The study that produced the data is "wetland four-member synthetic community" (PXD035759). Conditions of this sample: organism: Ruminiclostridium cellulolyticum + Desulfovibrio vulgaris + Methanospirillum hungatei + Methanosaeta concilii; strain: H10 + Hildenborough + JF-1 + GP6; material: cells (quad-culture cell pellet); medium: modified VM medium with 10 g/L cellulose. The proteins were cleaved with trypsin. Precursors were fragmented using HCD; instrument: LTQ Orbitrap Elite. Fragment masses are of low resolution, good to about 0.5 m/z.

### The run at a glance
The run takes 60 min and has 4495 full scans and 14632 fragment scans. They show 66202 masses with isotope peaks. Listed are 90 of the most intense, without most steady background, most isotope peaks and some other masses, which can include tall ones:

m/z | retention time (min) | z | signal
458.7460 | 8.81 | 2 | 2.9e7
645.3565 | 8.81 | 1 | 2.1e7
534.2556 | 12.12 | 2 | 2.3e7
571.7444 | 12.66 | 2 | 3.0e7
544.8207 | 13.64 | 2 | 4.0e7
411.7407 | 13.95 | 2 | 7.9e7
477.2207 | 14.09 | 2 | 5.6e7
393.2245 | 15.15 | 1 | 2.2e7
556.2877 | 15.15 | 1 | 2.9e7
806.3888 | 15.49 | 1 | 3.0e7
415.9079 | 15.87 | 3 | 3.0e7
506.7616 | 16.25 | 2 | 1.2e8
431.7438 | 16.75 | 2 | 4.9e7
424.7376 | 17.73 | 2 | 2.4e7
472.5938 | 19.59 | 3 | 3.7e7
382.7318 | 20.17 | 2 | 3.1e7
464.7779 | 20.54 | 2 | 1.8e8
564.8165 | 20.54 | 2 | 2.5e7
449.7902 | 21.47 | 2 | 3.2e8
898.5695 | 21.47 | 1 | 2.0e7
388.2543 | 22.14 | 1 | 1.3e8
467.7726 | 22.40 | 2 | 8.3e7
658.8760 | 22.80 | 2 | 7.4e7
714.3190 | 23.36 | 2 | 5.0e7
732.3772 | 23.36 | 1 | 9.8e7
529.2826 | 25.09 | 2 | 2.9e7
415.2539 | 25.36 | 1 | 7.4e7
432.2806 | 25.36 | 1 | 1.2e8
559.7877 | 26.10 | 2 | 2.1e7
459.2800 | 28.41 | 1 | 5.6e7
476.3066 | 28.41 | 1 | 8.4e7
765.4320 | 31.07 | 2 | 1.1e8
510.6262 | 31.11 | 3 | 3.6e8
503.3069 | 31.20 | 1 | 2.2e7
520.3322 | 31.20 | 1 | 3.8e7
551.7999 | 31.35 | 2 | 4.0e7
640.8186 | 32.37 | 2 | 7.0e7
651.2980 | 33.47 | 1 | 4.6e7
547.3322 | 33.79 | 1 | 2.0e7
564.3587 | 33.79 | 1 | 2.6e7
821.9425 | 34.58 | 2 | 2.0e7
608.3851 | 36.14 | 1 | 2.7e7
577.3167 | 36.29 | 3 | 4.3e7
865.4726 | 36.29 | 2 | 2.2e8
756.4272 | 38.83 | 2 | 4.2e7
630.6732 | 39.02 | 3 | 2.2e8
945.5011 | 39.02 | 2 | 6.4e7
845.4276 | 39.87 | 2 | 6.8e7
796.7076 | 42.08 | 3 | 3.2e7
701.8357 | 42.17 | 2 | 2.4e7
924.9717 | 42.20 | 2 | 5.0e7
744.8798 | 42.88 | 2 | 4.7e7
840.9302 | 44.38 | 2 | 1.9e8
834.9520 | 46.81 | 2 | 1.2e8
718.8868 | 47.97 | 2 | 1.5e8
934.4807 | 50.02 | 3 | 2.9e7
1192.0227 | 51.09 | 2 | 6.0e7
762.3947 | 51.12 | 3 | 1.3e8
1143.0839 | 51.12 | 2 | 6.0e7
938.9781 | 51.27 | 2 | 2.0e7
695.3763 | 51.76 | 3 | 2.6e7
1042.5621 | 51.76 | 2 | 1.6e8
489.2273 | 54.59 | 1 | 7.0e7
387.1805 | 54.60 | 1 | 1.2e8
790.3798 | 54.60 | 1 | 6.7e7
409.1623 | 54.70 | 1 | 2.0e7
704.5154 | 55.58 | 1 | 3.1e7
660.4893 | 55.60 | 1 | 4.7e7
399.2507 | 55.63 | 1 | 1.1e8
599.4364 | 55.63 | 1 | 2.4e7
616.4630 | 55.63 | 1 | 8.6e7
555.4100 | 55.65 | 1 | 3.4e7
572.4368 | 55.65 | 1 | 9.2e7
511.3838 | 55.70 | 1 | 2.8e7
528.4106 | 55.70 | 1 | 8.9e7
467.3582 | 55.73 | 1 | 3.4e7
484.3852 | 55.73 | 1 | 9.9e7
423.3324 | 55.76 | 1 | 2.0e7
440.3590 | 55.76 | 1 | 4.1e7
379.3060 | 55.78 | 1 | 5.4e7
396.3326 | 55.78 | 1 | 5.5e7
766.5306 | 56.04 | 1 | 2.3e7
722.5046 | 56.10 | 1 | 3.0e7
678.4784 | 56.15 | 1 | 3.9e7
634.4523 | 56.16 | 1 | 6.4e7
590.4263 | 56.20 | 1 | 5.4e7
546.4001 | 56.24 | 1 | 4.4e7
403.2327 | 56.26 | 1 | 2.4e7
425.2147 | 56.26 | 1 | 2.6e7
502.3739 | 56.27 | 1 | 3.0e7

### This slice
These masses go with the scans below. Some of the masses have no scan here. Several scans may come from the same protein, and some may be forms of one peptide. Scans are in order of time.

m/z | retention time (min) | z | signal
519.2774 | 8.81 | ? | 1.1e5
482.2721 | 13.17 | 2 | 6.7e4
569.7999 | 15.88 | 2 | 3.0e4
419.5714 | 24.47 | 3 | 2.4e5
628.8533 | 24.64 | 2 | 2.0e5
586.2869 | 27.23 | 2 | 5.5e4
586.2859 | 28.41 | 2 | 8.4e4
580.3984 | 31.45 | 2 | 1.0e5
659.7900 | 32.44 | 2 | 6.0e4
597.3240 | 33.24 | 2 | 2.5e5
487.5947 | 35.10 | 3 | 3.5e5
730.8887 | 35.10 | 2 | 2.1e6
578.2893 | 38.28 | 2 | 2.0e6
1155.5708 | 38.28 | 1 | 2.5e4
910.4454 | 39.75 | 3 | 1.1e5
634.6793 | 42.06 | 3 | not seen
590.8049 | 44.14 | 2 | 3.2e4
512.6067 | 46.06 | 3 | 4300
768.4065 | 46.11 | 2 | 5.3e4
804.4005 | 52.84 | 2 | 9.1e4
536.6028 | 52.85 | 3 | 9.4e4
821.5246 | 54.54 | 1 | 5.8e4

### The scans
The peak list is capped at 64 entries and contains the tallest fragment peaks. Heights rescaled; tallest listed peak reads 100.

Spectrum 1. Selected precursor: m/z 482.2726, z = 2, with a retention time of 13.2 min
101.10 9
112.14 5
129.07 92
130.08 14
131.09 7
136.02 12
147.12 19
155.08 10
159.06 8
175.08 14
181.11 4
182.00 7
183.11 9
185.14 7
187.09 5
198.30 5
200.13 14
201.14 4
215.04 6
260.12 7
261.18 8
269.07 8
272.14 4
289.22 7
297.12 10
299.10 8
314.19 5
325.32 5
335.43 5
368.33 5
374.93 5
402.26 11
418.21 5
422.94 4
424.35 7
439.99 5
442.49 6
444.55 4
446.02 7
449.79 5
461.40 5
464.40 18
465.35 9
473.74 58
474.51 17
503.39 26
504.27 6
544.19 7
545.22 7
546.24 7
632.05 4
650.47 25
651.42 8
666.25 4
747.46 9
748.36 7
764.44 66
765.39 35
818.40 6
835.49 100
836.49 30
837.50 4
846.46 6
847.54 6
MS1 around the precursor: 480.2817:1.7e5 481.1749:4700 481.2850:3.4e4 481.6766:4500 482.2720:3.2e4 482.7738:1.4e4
Peptide: KANFTLNR 99%
Peaks accounted for: 101.10 [a1]; 175.08 [y1]; 183.11 [b2-NH3]; 200.13 [b2]; 272.14 [y2-NH3]; 289.22 [y2]; 297.12 [b3-NH3]; 314.19 [b3]; 402.26 [y3]; 418.21 [y7++]; 461.40 [b4]; 503.39 [y4]; 504.27 [y4 M+1]; 545.22 [b5-NH3]; 650.47 [y5]; 651.42 [y5 M+1]; 747.46 [y6-NH3]; 764.44 [y6]; 765.39 [y6 M+1]; 818.40 [y7-NH3]; 835.49 [y7]; 836.49 [y7 M+1]

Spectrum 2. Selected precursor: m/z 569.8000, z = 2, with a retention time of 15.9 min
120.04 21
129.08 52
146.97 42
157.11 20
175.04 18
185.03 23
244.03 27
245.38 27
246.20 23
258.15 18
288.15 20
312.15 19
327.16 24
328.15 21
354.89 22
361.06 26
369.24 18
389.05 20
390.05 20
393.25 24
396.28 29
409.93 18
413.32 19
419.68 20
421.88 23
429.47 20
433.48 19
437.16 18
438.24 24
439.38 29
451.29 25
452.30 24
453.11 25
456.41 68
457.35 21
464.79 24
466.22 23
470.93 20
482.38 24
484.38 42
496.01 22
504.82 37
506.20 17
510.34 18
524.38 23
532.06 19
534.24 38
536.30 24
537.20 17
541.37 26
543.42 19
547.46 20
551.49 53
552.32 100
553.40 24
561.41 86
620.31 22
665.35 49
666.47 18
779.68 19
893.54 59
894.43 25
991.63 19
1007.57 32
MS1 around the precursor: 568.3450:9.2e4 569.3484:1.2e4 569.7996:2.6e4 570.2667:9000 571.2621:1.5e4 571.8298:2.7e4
Peptide: MNDLLYNKK 99%
Peaks accounted for: 129.08 [y1-H2O]; 146.97 [y1]; 258.15 [y2-NH3]; 361.06 [b3]; 552.32 [y4]; 553.40 [y4 M+1]; 665.35 [y5]; 666.47 [y5 M+1]; 893.54 [y7]; 894.43 [y7 M+1]; 1007.57 [y8]

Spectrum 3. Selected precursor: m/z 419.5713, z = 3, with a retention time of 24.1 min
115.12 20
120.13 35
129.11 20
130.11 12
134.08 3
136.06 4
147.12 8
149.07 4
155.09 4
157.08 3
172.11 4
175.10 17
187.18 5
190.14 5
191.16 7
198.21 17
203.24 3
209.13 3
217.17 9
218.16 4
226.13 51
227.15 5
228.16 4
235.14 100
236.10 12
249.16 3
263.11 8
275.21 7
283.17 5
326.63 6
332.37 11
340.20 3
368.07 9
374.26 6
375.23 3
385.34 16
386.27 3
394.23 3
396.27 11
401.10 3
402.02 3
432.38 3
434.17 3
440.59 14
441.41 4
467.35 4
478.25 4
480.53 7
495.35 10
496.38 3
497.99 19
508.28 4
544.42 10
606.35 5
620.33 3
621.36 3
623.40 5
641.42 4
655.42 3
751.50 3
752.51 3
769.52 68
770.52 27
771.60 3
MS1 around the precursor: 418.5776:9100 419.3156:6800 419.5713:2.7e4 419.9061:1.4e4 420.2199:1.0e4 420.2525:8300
Peptide: DFPQPQGLVKK 99%
Peaks accounted for: 120.13 [imm. F]; 129.11 [y1-H2O]; 147.12 [y1]; 235.14 [a2]; 263.11 [b2]; 275.21 [y2]; 374.26 [y3]; 385.34 [y7++]; 497.99 [y9++]; 544.42 [y5]; 769.52 [y7]; 770.52 [y7 M+1]

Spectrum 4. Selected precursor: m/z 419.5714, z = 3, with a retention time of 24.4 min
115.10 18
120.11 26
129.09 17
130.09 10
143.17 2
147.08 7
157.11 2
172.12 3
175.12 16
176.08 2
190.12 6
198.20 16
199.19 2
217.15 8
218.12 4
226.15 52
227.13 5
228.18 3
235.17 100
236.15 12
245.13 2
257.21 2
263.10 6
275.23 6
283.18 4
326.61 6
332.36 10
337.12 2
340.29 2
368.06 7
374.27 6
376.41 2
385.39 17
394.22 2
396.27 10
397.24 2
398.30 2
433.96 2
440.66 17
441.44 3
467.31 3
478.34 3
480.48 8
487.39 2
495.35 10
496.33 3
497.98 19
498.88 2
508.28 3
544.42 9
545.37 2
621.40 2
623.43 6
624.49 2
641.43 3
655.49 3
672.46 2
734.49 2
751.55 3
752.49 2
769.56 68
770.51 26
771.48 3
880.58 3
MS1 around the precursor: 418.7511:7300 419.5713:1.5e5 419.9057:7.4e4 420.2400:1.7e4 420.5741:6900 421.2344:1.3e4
Same precursor as scan 3 and at about the same time. Recurring here: scan 3's b2, y1, y2, y3, y5, y7, y7++ and y9++.
Peptide: DFPQPQGLVKK 99%
Peaks accounted for: 120.11 [imm. F]; 129.09 [y1-H2O]; 147.08 [y1]; 235.17 [a2]; 263.10 [b2]; 275.23 [y2]; 332.36 [y9+++]; 374.27 [y3]; 385.39 [y7++]; 487.39 [y4]; 497.98 [y9++]; 544.42 [y5]; 545.37 [y5 M+1]; 655.49 [y6-NH3]; 672.46 [y6]; 769.56 [y7]; 770.51 [y7 M+1]; 880.58 [y8-NH3]

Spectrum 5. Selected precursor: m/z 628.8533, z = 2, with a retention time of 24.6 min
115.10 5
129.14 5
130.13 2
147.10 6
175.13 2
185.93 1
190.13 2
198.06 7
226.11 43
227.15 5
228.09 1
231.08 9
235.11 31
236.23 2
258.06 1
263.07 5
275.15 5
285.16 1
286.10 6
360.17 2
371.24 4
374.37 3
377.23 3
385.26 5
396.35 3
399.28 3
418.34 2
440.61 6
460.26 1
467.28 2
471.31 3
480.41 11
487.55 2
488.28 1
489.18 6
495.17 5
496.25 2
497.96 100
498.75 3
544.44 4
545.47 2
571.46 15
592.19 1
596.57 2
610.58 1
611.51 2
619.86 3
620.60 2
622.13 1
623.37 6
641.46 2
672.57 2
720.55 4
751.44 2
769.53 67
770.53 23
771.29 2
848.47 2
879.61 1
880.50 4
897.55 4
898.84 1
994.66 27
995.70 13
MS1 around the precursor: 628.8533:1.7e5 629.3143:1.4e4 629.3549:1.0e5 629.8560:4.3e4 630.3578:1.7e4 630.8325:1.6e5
The same neutral mass as scan 3, in a different charge state. Recurring here: that scan's b2, y1, y2, y3, y5, y7, y7++ and y9++.
Peptide: DFPQPQGLVKK 99%
Peaks accounted for: 129.14 [y1-H2O]; 147.10 [y1]; 235.11 [a2]; 263.07 [b2]; 275.15 [y2]; 374.37 [y3]; 385.26 [y7++]; 471.31 [b4-NH3]; 497.96 [y9++]; 544.44 [y5]; 545.47 [y5 M+1]; 571.46 [y10++]; 619.86 [parent-H2O++]; 751.44 [y7-H2O]; 769.53 [y7]; 770.53 [y7 M+1]; 880.50 [y8-NH3]; 897.55 [y8]; 994.66 [y9]; 995.70 [y9 M+1]

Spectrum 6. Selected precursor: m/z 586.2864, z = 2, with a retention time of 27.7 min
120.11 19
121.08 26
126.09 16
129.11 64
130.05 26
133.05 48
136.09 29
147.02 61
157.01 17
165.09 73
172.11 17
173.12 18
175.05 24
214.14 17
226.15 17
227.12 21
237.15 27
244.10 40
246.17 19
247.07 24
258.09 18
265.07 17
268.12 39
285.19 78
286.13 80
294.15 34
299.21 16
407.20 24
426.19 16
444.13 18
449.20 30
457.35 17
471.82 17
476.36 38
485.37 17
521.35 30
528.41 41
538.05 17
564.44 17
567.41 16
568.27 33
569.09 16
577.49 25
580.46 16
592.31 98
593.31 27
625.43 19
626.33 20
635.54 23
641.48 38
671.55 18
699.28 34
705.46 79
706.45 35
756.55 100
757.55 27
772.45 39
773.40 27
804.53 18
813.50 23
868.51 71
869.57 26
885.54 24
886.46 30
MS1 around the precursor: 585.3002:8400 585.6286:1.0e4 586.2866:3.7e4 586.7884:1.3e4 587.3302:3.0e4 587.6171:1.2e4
Peptide: DSTYLANIM[+15.9949]K 99%
Peaks accounted for: 129.11 [y1-H2O]; 136.09 [imm. Y]; 147.02 [y1]; 175.05 [a2]; 286.13 [b3-H2O]; 294.15 [y2]; 407.20 [y3]; 449.20 [b4-H2O]; 485.37 [y8++]; 521.35 [y4]; 577.49 [parent-H2O++]; 592.31 [y5]; 593.31 [y5 M+1]; 705.46 [y6]; 706.45 [y6 M+1]; 868.51 [y7]; 869.57 [y7 M+1]

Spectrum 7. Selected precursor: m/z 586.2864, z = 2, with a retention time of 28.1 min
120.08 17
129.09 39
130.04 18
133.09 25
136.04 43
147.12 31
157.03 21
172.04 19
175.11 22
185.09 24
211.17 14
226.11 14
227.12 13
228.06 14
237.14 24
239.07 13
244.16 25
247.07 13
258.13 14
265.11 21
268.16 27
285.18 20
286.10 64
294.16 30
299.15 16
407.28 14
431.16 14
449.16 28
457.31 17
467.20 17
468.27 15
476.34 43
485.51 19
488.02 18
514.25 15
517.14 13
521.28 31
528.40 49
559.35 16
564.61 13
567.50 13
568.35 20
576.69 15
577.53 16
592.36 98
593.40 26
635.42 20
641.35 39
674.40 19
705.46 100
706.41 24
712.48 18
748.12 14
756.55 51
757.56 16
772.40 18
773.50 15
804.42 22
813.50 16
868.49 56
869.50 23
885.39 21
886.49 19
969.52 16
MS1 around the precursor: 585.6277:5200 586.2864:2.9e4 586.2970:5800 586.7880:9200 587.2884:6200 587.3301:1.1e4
The same precursor as scan 6 and at about the same time. Shared peaks include that scan's y1, y2, y3, y4, y5, y6, y7 and y8++.
Peptide: DSTYLANIM[+15.9949]K 99%
Peaks accounted for: 129.09 [y1-H2O]; 136.04 [imm. Y]; 147.12 [y1]; 175.11 [a2]; 185.09 [b2-H2O]; 286.10 [b3-H2O]; 294.16 [y2]; 407.28 [y3]; 449.16 [b4-H2O]; 467.20 [b4]; 485.51 [y8++]; 521.28 [y4]; 577.53 [parent-H2O++]; 592.36 [y5]; 593.40 [y5 M+1]; 705.46 [y6]; 706.41 [y6 M+1]; 868.49 [y7]; 869.50 [y7 M+1]; 969.52 [y8]

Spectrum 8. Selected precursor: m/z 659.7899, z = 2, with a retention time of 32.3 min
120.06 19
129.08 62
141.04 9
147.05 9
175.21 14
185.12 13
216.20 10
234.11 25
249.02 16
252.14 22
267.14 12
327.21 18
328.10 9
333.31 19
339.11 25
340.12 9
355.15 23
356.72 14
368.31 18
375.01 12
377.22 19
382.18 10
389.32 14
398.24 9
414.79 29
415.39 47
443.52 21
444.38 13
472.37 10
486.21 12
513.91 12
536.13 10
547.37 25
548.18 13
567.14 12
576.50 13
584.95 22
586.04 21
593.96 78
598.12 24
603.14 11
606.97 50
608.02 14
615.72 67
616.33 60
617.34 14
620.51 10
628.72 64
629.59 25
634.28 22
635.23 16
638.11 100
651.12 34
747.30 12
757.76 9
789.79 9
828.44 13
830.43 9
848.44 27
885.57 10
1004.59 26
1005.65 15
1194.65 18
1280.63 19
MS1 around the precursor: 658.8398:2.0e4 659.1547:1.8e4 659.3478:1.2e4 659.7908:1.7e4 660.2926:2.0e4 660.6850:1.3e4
Peptide: no reliable match

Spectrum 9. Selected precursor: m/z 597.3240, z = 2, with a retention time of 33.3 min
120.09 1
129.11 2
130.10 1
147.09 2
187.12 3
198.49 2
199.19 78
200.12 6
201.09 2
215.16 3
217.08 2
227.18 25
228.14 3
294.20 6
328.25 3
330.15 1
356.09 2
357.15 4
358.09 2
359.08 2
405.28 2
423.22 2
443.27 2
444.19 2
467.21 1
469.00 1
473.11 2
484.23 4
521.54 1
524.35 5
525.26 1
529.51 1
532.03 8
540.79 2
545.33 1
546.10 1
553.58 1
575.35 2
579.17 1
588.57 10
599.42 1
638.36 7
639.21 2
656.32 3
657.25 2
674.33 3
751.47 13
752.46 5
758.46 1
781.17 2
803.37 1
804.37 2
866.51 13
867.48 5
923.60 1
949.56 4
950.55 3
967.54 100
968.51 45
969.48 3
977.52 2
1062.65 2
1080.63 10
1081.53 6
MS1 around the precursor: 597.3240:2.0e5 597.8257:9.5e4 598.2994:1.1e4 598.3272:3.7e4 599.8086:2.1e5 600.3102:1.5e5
Peptide: IITDLNTEFK 99%
Peaks accounted for: 147.09 [y1]; 199.19 [a2]; 227.18 [b2]; 294.20 [y2]; 328.25 [b3]; 423.22 [y3]; 443.27 [b4]; 484.23 [y8++]; 524.35 [y4]; 525.26 [y4 M+1]; 588.57 [parent-H2O++]; 638.36 [y5]; 639.21 [y5 M+1]; 751.47 [y6]; 752.46 [y6 M+1]; 866.51 [y7]; 867.48 [y7 M+1]; 949.56 [y8-H2O]; 967.54 [y8]; 968.51 [y8 M+1]; 1080.63 [y9]; 1081.53 [y9 M+1]

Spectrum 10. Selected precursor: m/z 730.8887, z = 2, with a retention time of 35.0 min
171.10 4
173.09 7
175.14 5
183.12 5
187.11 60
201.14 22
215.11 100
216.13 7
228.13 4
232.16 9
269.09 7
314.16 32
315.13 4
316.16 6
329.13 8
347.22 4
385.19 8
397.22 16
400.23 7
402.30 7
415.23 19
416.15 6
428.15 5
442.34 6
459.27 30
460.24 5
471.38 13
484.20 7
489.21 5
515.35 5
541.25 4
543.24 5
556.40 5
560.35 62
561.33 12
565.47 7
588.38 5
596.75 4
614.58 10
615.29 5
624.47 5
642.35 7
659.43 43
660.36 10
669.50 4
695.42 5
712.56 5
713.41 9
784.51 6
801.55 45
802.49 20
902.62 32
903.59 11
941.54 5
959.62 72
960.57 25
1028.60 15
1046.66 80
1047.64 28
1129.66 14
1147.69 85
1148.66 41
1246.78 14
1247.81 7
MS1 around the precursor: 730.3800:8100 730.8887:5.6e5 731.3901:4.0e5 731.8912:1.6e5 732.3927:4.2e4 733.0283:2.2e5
Peptide: DVVTSGTAAVTGGLGR 99%
Peaks accounted for: 175.14 [y1]; 187.11 [a2]; 215.11 [b2]; 232.16 [y2]; 314.16 [b3]; 385.19 [y4-NH3]; 397.22 [b4-H2O]; 402.30 [y4]; 415.23 [b4]; 416.15 [b4 M+1]; 442.34 [y5-NH3]; 459.27 [y5]; 460.24 [y5 M+1]; 471.38 [y11-H2O++]; 484.20 [b5-H2O]; 541.25 [b6-H2O]; 560.35 [y6]; 561.33 [y6 M+1]; 642.35 [b7-H2O]; 659.43 [y7]; 660.36 [b7]; 712.56 [y8-H2O]; 713.41 [b8-H2O or y8-NH3]; 801.55 [y9]; 802.49 [b9]; 902.62 [y10]; 903.59 [y10 M+1]; 941.54 [y11-H2O]; 959.62 [y11]; 960.57 [y11 M+1]; 1028.60 [y12-H2O]; 1046.66 [y12]; 1047.64 [y12 M+1]; 1129.66 [y13-H2O]; 1147.69 [y13]; 1148.66 [y13 M+1]; 1246.78 [y14]; 1247.81 [y14 M+1]

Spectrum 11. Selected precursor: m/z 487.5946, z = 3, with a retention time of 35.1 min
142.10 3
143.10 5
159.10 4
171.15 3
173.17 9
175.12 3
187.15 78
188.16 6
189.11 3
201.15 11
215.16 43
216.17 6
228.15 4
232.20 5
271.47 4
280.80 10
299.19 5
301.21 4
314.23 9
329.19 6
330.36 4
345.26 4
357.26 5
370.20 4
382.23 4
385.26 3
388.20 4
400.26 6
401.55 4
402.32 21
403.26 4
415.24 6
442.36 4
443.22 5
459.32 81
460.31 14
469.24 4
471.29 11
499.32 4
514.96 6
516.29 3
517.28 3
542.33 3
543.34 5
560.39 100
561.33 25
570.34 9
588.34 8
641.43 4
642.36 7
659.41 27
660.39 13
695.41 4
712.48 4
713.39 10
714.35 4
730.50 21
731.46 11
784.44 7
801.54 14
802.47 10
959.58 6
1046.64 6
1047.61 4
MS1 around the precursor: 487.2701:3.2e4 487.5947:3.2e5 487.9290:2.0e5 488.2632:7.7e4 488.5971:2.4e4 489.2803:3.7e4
The same neutral mass as scan 10, at another charge and at about the same time. Shared peaks include scan 10's y2, y4, y5, y6, y7, y9, y11 and y12.
Peptide: DVVTSGTAAVTGGLGR 99%
Peaks accounted for: 173.17 [y3++]; 175.12 [y1]; 187.15 [a2]; 215.16 [b2]; 232.20 [y2]; 280.80 [y6++]; 314.23 [b3]; 345.26 [y3]; 385.26 [y4-NH3]; 402.32 [y4]; 403.26 [y4 M+1]; 415.24 [b4]; 459.32 [y5]; 460.31 [y5 M+1]; 471.29 [y11-H2O++]; 543.34 [y6-NH3]; 560.39 [y6]; 561.33 [y6 M+1]; 641.43 [y7-H2O]; 659.41 [y7]; 712.48 [y8-H2O]; 713.39 [b8-H2O or y8-NH3]; 730.50 [y8]; 801.54 [y9]; 959.58 [y11]; 1046.64 [y12]; 1047.61 [y12 M+1]

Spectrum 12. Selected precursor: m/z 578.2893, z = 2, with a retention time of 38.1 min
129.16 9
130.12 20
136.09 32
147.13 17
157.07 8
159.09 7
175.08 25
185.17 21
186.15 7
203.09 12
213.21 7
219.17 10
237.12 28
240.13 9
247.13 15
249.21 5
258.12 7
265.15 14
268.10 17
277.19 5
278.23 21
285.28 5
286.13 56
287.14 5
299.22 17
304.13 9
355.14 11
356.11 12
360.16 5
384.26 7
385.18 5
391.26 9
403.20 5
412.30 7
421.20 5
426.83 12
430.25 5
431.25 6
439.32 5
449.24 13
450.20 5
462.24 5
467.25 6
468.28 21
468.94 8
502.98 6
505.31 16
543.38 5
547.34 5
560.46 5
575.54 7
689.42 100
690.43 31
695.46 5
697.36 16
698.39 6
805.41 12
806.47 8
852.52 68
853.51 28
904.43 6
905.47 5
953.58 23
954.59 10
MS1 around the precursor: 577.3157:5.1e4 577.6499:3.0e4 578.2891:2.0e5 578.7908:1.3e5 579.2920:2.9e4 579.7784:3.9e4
Relative to scan 6, the neutral mass is about 15.99 Da lighter. Recurring here: scan 6's y1. Shifted by that mass: that scan's y2 to 278.23, y3 to 391.26, y4 to 505.31, y6 to 689.42, y7 to 852.52.
Peptide: DSTYLANIMK 99%
Peaks accounted for: 129.16 [y1-H2O]; 130.12 [y1-NH3]; 136.09 [imm. Y]; 147.13 [y1]; 175.08 [a2]; 185.17 [b2-H2O]; 203.09 [b2]; 278.23 [y2]; 286.13 [b3-H2O]; 304.13 [b3]; 391.26 [y3]; 426.83 [y7++]; 439.32 [a4]; 449.24 [b4-H2O]; 467.25 [b4]; 468.28 [y8-H2O++]; 505.31 [y4]; 689.42 [y6]; 690.43 [y6 M+1]; 852.52 [y7]; 853.51 [y7 M+1]; 953.58 [y8]; 954.59 [y8 M+1]

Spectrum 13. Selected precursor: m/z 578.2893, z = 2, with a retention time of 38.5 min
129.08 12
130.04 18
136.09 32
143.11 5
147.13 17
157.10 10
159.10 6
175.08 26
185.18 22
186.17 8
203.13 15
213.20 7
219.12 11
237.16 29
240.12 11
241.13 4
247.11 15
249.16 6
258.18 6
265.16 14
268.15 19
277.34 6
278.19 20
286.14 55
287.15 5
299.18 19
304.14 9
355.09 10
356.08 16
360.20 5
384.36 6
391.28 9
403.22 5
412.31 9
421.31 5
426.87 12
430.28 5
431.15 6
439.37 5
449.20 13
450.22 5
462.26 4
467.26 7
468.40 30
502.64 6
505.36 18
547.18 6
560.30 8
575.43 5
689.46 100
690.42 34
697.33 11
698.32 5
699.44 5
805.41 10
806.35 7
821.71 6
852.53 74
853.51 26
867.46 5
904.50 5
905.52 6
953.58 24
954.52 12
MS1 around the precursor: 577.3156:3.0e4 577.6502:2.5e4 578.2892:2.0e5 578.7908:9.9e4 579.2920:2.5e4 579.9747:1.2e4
Same precursor as scan 12 and at about the same time. Recurring here: scan 12's y1, y2, y3, y4, y6, y7, y7++ and y8.
Peptide: DSTYLANIMK 99%
Peaks accounted for: 129.08 [y1-H2O]; 130.04 [y1-NH3]; 136.09 [imm. Y]; 147.13 [y1]; 175.08 [a2]; 185.18 [b2-H2O]; 203.13 [b2]; 278.19 [y2]; 286.14 [b3-H2O]; 304.14 [b3]; 391.28 [y3]; 426.87 [y7++]; 439.37 [a4]; 449.20 [b4-H2O]; 467.26 [b4]; 468.40 [y8-H2O++]; 505.36 [y4]; 689.46 [y6]; 690.42 [y6 M+1]; 852.53 [y7]; 853.51 [y7 M+1]; 953.58 [y8]; 954.52 [y8 M+1]

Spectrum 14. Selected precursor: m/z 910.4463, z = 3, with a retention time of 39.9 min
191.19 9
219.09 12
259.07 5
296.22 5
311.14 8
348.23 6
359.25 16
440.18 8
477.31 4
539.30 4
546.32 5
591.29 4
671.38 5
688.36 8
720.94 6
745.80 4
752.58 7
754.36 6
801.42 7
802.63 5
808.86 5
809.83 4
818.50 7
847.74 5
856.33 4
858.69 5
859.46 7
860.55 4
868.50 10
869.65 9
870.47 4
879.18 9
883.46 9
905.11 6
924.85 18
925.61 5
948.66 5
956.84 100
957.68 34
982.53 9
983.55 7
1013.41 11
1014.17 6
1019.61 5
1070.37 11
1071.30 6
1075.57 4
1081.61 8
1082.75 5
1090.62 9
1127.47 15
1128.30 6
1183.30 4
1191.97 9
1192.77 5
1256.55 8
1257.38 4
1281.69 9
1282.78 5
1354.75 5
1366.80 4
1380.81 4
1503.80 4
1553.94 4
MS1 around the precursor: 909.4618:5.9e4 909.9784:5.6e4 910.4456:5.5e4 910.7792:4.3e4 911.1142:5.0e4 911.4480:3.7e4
Peptide: FAEENNIPVVIHGM[+15.9949]SPTQYNLPDK 99%
Peaks accounted for: 191.19 [a2]; 219.09 [b2]; 348.23 [b3]; 359.25 [y3]; 477.31 [b4]; 591.29 [b5]; 688.36 [b6-NH3]; 752.58 [y13++]; 801.42 [b7-NH3]; 808.86 [y14++]; 818.50 [b7]; 858.69 [y15++]; 859.46 [y7-H2O]; 956.84 [y17++]; 1013.41 [y18++]; 1070.37 [y19++]; 1075.57 [y9]; 1127.47 [y20++]; 1191.97 [y21++]; 1366.80 [y12]; 1503.80 [y13]

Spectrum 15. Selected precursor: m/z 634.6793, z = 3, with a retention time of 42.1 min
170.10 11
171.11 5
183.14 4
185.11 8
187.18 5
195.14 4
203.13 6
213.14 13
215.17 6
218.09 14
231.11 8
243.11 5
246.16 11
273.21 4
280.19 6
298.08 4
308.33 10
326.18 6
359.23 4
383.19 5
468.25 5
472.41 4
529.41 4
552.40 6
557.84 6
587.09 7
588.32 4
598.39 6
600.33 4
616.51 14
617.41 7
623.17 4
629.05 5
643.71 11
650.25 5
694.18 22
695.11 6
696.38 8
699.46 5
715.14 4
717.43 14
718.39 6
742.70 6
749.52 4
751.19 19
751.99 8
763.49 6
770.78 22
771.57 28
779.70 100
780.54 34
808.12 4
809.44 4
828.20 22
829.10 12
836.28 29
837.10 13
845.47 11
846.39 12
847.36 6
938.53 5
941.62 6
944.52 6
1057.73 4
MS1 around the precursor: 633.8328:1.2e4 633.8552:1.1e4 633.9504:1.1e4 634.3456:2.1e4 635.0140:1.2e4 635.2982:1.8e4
Peptide: ETIGNTLDLVKENDIVK with an M+1 precursor 90%
Peaks accounted for: 203.13 [a2]; 213.14 [b2-H2O]; 231.11 [b2]; 246.16 [y2]; 326.18 [b3-H2O]; 359.23 [y3]; 383.19 [b4-H2O]; 587.09 [y10++]; 598.39 [b6-H2O]; 643.71 [y11++]; 694.18 [y12++]; 699.46 [y6-H2O]; 717.43 [y6]; 718.39 [y6 M+1]; 751.19 [y13++]; 779.70 [y14++]; 836.28 [y15++]; 845.47 [y7]; 944.52 [y8]; 1057.73 [y9]

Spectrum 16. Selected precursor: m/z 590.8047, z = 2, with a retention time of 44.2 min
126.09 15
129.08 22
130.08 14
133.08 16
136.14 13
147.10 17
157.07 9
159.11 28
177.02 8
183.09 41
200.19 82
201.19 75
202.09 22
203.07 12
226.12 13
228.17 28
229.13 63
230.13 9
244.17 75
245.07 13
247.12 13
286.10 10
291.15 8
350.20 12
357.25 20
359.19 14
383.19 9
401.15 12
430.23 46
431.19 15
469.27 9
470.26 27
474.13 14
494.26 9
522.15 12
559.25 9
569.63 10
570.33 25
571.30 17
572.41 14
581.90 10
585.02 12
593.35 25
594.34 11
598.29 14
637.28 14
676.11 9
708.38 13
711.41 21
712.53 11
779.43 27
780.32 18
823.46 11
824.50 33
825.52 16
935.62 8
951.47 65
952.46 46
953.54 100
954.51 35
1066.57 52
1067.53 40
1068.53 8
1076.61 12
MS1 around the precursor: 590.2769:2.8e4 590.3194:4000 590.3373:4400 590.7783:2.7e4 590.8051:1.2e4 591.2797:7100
Peptide: NIELLEMYR 99%
Peaks accounted for: 136.14 [imm. Y]; 157.07 [y1-H2O]; 200.19 [a2]; 228.17 [b2]; 357.25 [b3]; 469.27 [y3]; 470.26 [b4]; 581.90 [parent-H2O++]; 598.29 [y4]; 711.41 [y5]; 824.50 [y6]; 825.52 [y6 M+1]; 935.62 [y7-H2O]; 953.54 [y7]; 954.51 [y7 M+1]; 1066.57 [y8]; 1067.53 [y8 M+1]

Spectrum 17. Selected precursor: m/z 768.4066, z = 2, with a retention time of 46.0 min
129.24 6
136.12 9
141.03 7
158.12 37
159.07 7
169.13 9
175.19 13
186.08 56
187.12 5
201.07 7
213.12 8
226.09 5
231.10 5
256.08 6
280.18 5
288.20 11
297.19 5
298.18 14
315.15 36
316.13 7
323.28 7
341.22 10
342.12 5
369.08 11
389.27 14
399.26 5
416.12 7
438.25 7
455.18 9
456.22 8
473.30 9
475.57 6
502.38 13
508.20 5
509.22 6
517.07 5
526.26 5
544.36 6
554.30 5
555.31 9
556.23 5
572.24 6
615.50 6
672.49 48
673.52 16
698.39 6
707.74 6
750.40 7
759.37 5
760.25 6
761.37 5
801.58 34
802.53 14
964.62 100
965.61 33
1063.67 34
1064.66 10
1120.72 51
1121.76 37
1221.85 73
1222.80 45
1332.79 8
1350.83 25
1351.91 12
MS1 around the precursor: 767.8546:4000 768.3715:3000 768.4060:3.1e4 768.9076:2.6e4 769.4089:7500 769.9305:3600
Peptide: NAETGVYEGLLTIR 99%
Peaks accounted for: 136.12 [imm. Y]; 158.12 [a2]; 169.13 [b2-NH3]; 175.19 [y1]; 186.08 [b2]; 288.20 [y2]; 297.19 [b3-H2O]; 298.18 [b3-NH3]; 315.15 [b3]; 389.27 [y3]; 399.26 [b4-NH3]; 416.12 [b4]; 455.18 [b5-H2O]; 473.30 [b5]; 502.38 [y4]; 544.36 [a6]; 554.30 [b6-H2O]; 555.31 [b6-NH3]; 572.24 [b6]; 615.50 [y5]; 672.49 [y6]; 673.52 [y6 M+1]; 759.37 [parent-H2O++]; 801.58 [y7]; 802.53 [y7 M+1]; 964.62 [y8]; 965.61 [y8 M+1]; 1063.67 [y9]; 1064.66 [y9 M+1]; 1120.72 [y10]; 1121.76 [y10 M+1]; 1221.85 [y11]; 1222.80 [y11 M+1]; 1332.79 [y12-H2O]; 1350.83 [y12]; 1351.91 [y12 M+1]

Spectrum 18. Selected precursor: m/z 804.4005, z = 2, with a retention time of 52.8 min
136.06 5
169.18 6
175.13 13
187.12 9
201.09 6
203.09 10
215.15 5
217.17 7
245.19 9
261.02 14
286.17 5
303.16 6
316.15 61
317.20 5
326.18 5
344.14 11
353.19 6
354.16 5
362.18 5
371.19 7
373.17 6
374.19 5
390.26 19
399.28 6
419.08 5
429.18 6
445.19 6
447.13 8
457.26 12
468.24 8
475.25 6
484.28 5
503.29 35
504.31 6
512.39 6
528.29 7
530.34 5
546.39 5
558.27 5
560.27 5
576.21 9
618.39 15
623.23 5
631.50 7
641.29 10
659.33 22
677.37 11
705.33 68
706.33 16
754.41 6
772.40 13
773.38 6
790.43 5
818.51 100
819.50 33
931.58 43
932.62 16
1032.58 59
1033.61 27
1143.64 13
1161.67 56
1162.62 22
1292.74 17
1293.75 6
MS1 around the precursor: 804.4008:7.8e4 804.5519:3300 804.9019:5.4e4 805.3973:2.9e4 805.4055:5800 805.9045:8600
Peptide: SDLMETIISDISQR 99%
Peaks accounted for: 175.13 [y1 or a2]; 203.09 [b2]; 286.17 [y2-NH3]; 303.16 [y2]; 316.15 [b3]; 373.17 [y3-NH3]; 390.26 [y3]; 429.18 [b4-H2O]; 447.13 [b4]; 503.29 [y4]; 504.31 [y4 M+1]; 558.27 [b5-H2O]; 576.21 [b5]; 618.39 [y5]; 659.33 [b6-H2O]; 677.37 [b6]; 705.33 [y6]; 706.33 [y6 M+1]; 772.40 [b7-H2O]; 773.38 [b7-H2O M+1]; 790.43 [b7]; 818.51 [y7]; 819.50 [y7 M+1]; 931.58 [y8]; 932.62 [y8 M+1]; 1032.58 [y9]; 1033.61 [y9 M+1]; 1143.64 [y10-H2O]; 1161.67 [y10]; 1162.62 [y10 M+1]; 1292.74 [y11]; 1293.75 [y11 M+1]

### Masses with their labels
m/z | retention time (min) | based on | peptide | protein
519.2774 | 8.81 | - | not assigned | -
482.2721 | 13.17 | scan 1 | KANFTLNR | Penicillin-binding protein 1A (B8I870)
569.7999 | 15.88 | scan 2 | MNDLLYNKK | DUF2225 domain-containing protein (B8I2P0)
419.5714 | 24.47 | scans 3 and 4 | DFPQPQGLVKK | Penicillin-binding protein 1A (B8I870)
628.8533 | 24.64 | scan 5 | DFPQPQGLVKK | Penicillin-binding protein 1A (B8I870)
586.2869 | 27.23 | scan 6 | DSTYLANIM[+15.9949]K | Asparagine synthetase domain-containing protein (B8I986)
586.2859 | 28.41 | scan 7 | DSTYLANIM[+15.9949]K | Asparagine synthetase domain-containing protein (B8I986)
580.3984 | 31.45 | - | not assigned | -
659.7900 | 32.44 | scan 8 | not assigned | -
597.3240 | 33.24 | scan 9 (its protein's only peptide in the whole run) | IITDLNTEFK | Lipoprotein (B8HZX4) (rests on one peptide)
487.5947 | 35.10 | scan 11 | DVVTSGTAAVTGGLGR | Penicillin-binding protein 1A (B8I870)
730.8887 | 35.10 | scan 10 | DVVTSGTAAVTGGLGR | Penicillin-binding protein 1A (B8I870)
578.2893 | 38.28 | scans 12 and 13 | DSTYLANIMK | Asparagine synthetase domain-containing protein (B8I986)
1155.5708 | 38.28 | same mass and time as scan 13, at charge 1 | DSTYLANIMK | Asparagine synthetase domain-containing protein (B8I986)
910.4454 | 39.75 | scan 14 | FAEENNIPVVIHGM[+15.9949]SPTQYNLPDK | Asparagine synthetase domain-containing protein (B8I986)
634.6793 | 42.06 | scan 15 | ETIGNTLDLVKENDIVK with an M+1 precursor | efp
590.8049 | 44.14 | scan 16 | NIELLEMYR | Asparagine synthetase domain-containing protein (B8I986)
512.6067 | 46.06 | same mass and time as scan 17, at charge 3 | NAETGVYEGLLTIR | Penicillin-binding protein 1A (B8I870)
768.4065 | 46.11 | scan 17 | NAETGVYEGLLTIR | Penicillin-binding protein 1A (B8I870)
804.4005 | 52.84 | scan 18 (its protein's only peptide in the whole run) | SDLMETIISDISQR | YicC domain protein (B8I300) (rests on one peptide)
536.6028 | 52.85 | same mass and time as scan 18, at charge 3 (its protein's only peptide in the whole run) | SDLMETIISDISQR | YicC domain protein (B8I300) (rests on one peptide)
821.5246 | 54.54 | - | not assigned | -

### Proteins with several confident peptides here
- Scans 1, 3, 4, 5, 10, 11 and 17: 4 peptides of Penicillin-binding protein 1A (Ccel_2876, B8I870). These scans cover residues 396-403, 455-468, 582-597 and 676-686 of its 861 residues.
- Scans 6, 7, 12, 13, 14 and 16: 3 peptides of Asparagine synthetase domain-containing protein (Ccel_0984, B8I986). These scans cover residues 42-51, 133-156 and 170-178 of its 329 residues.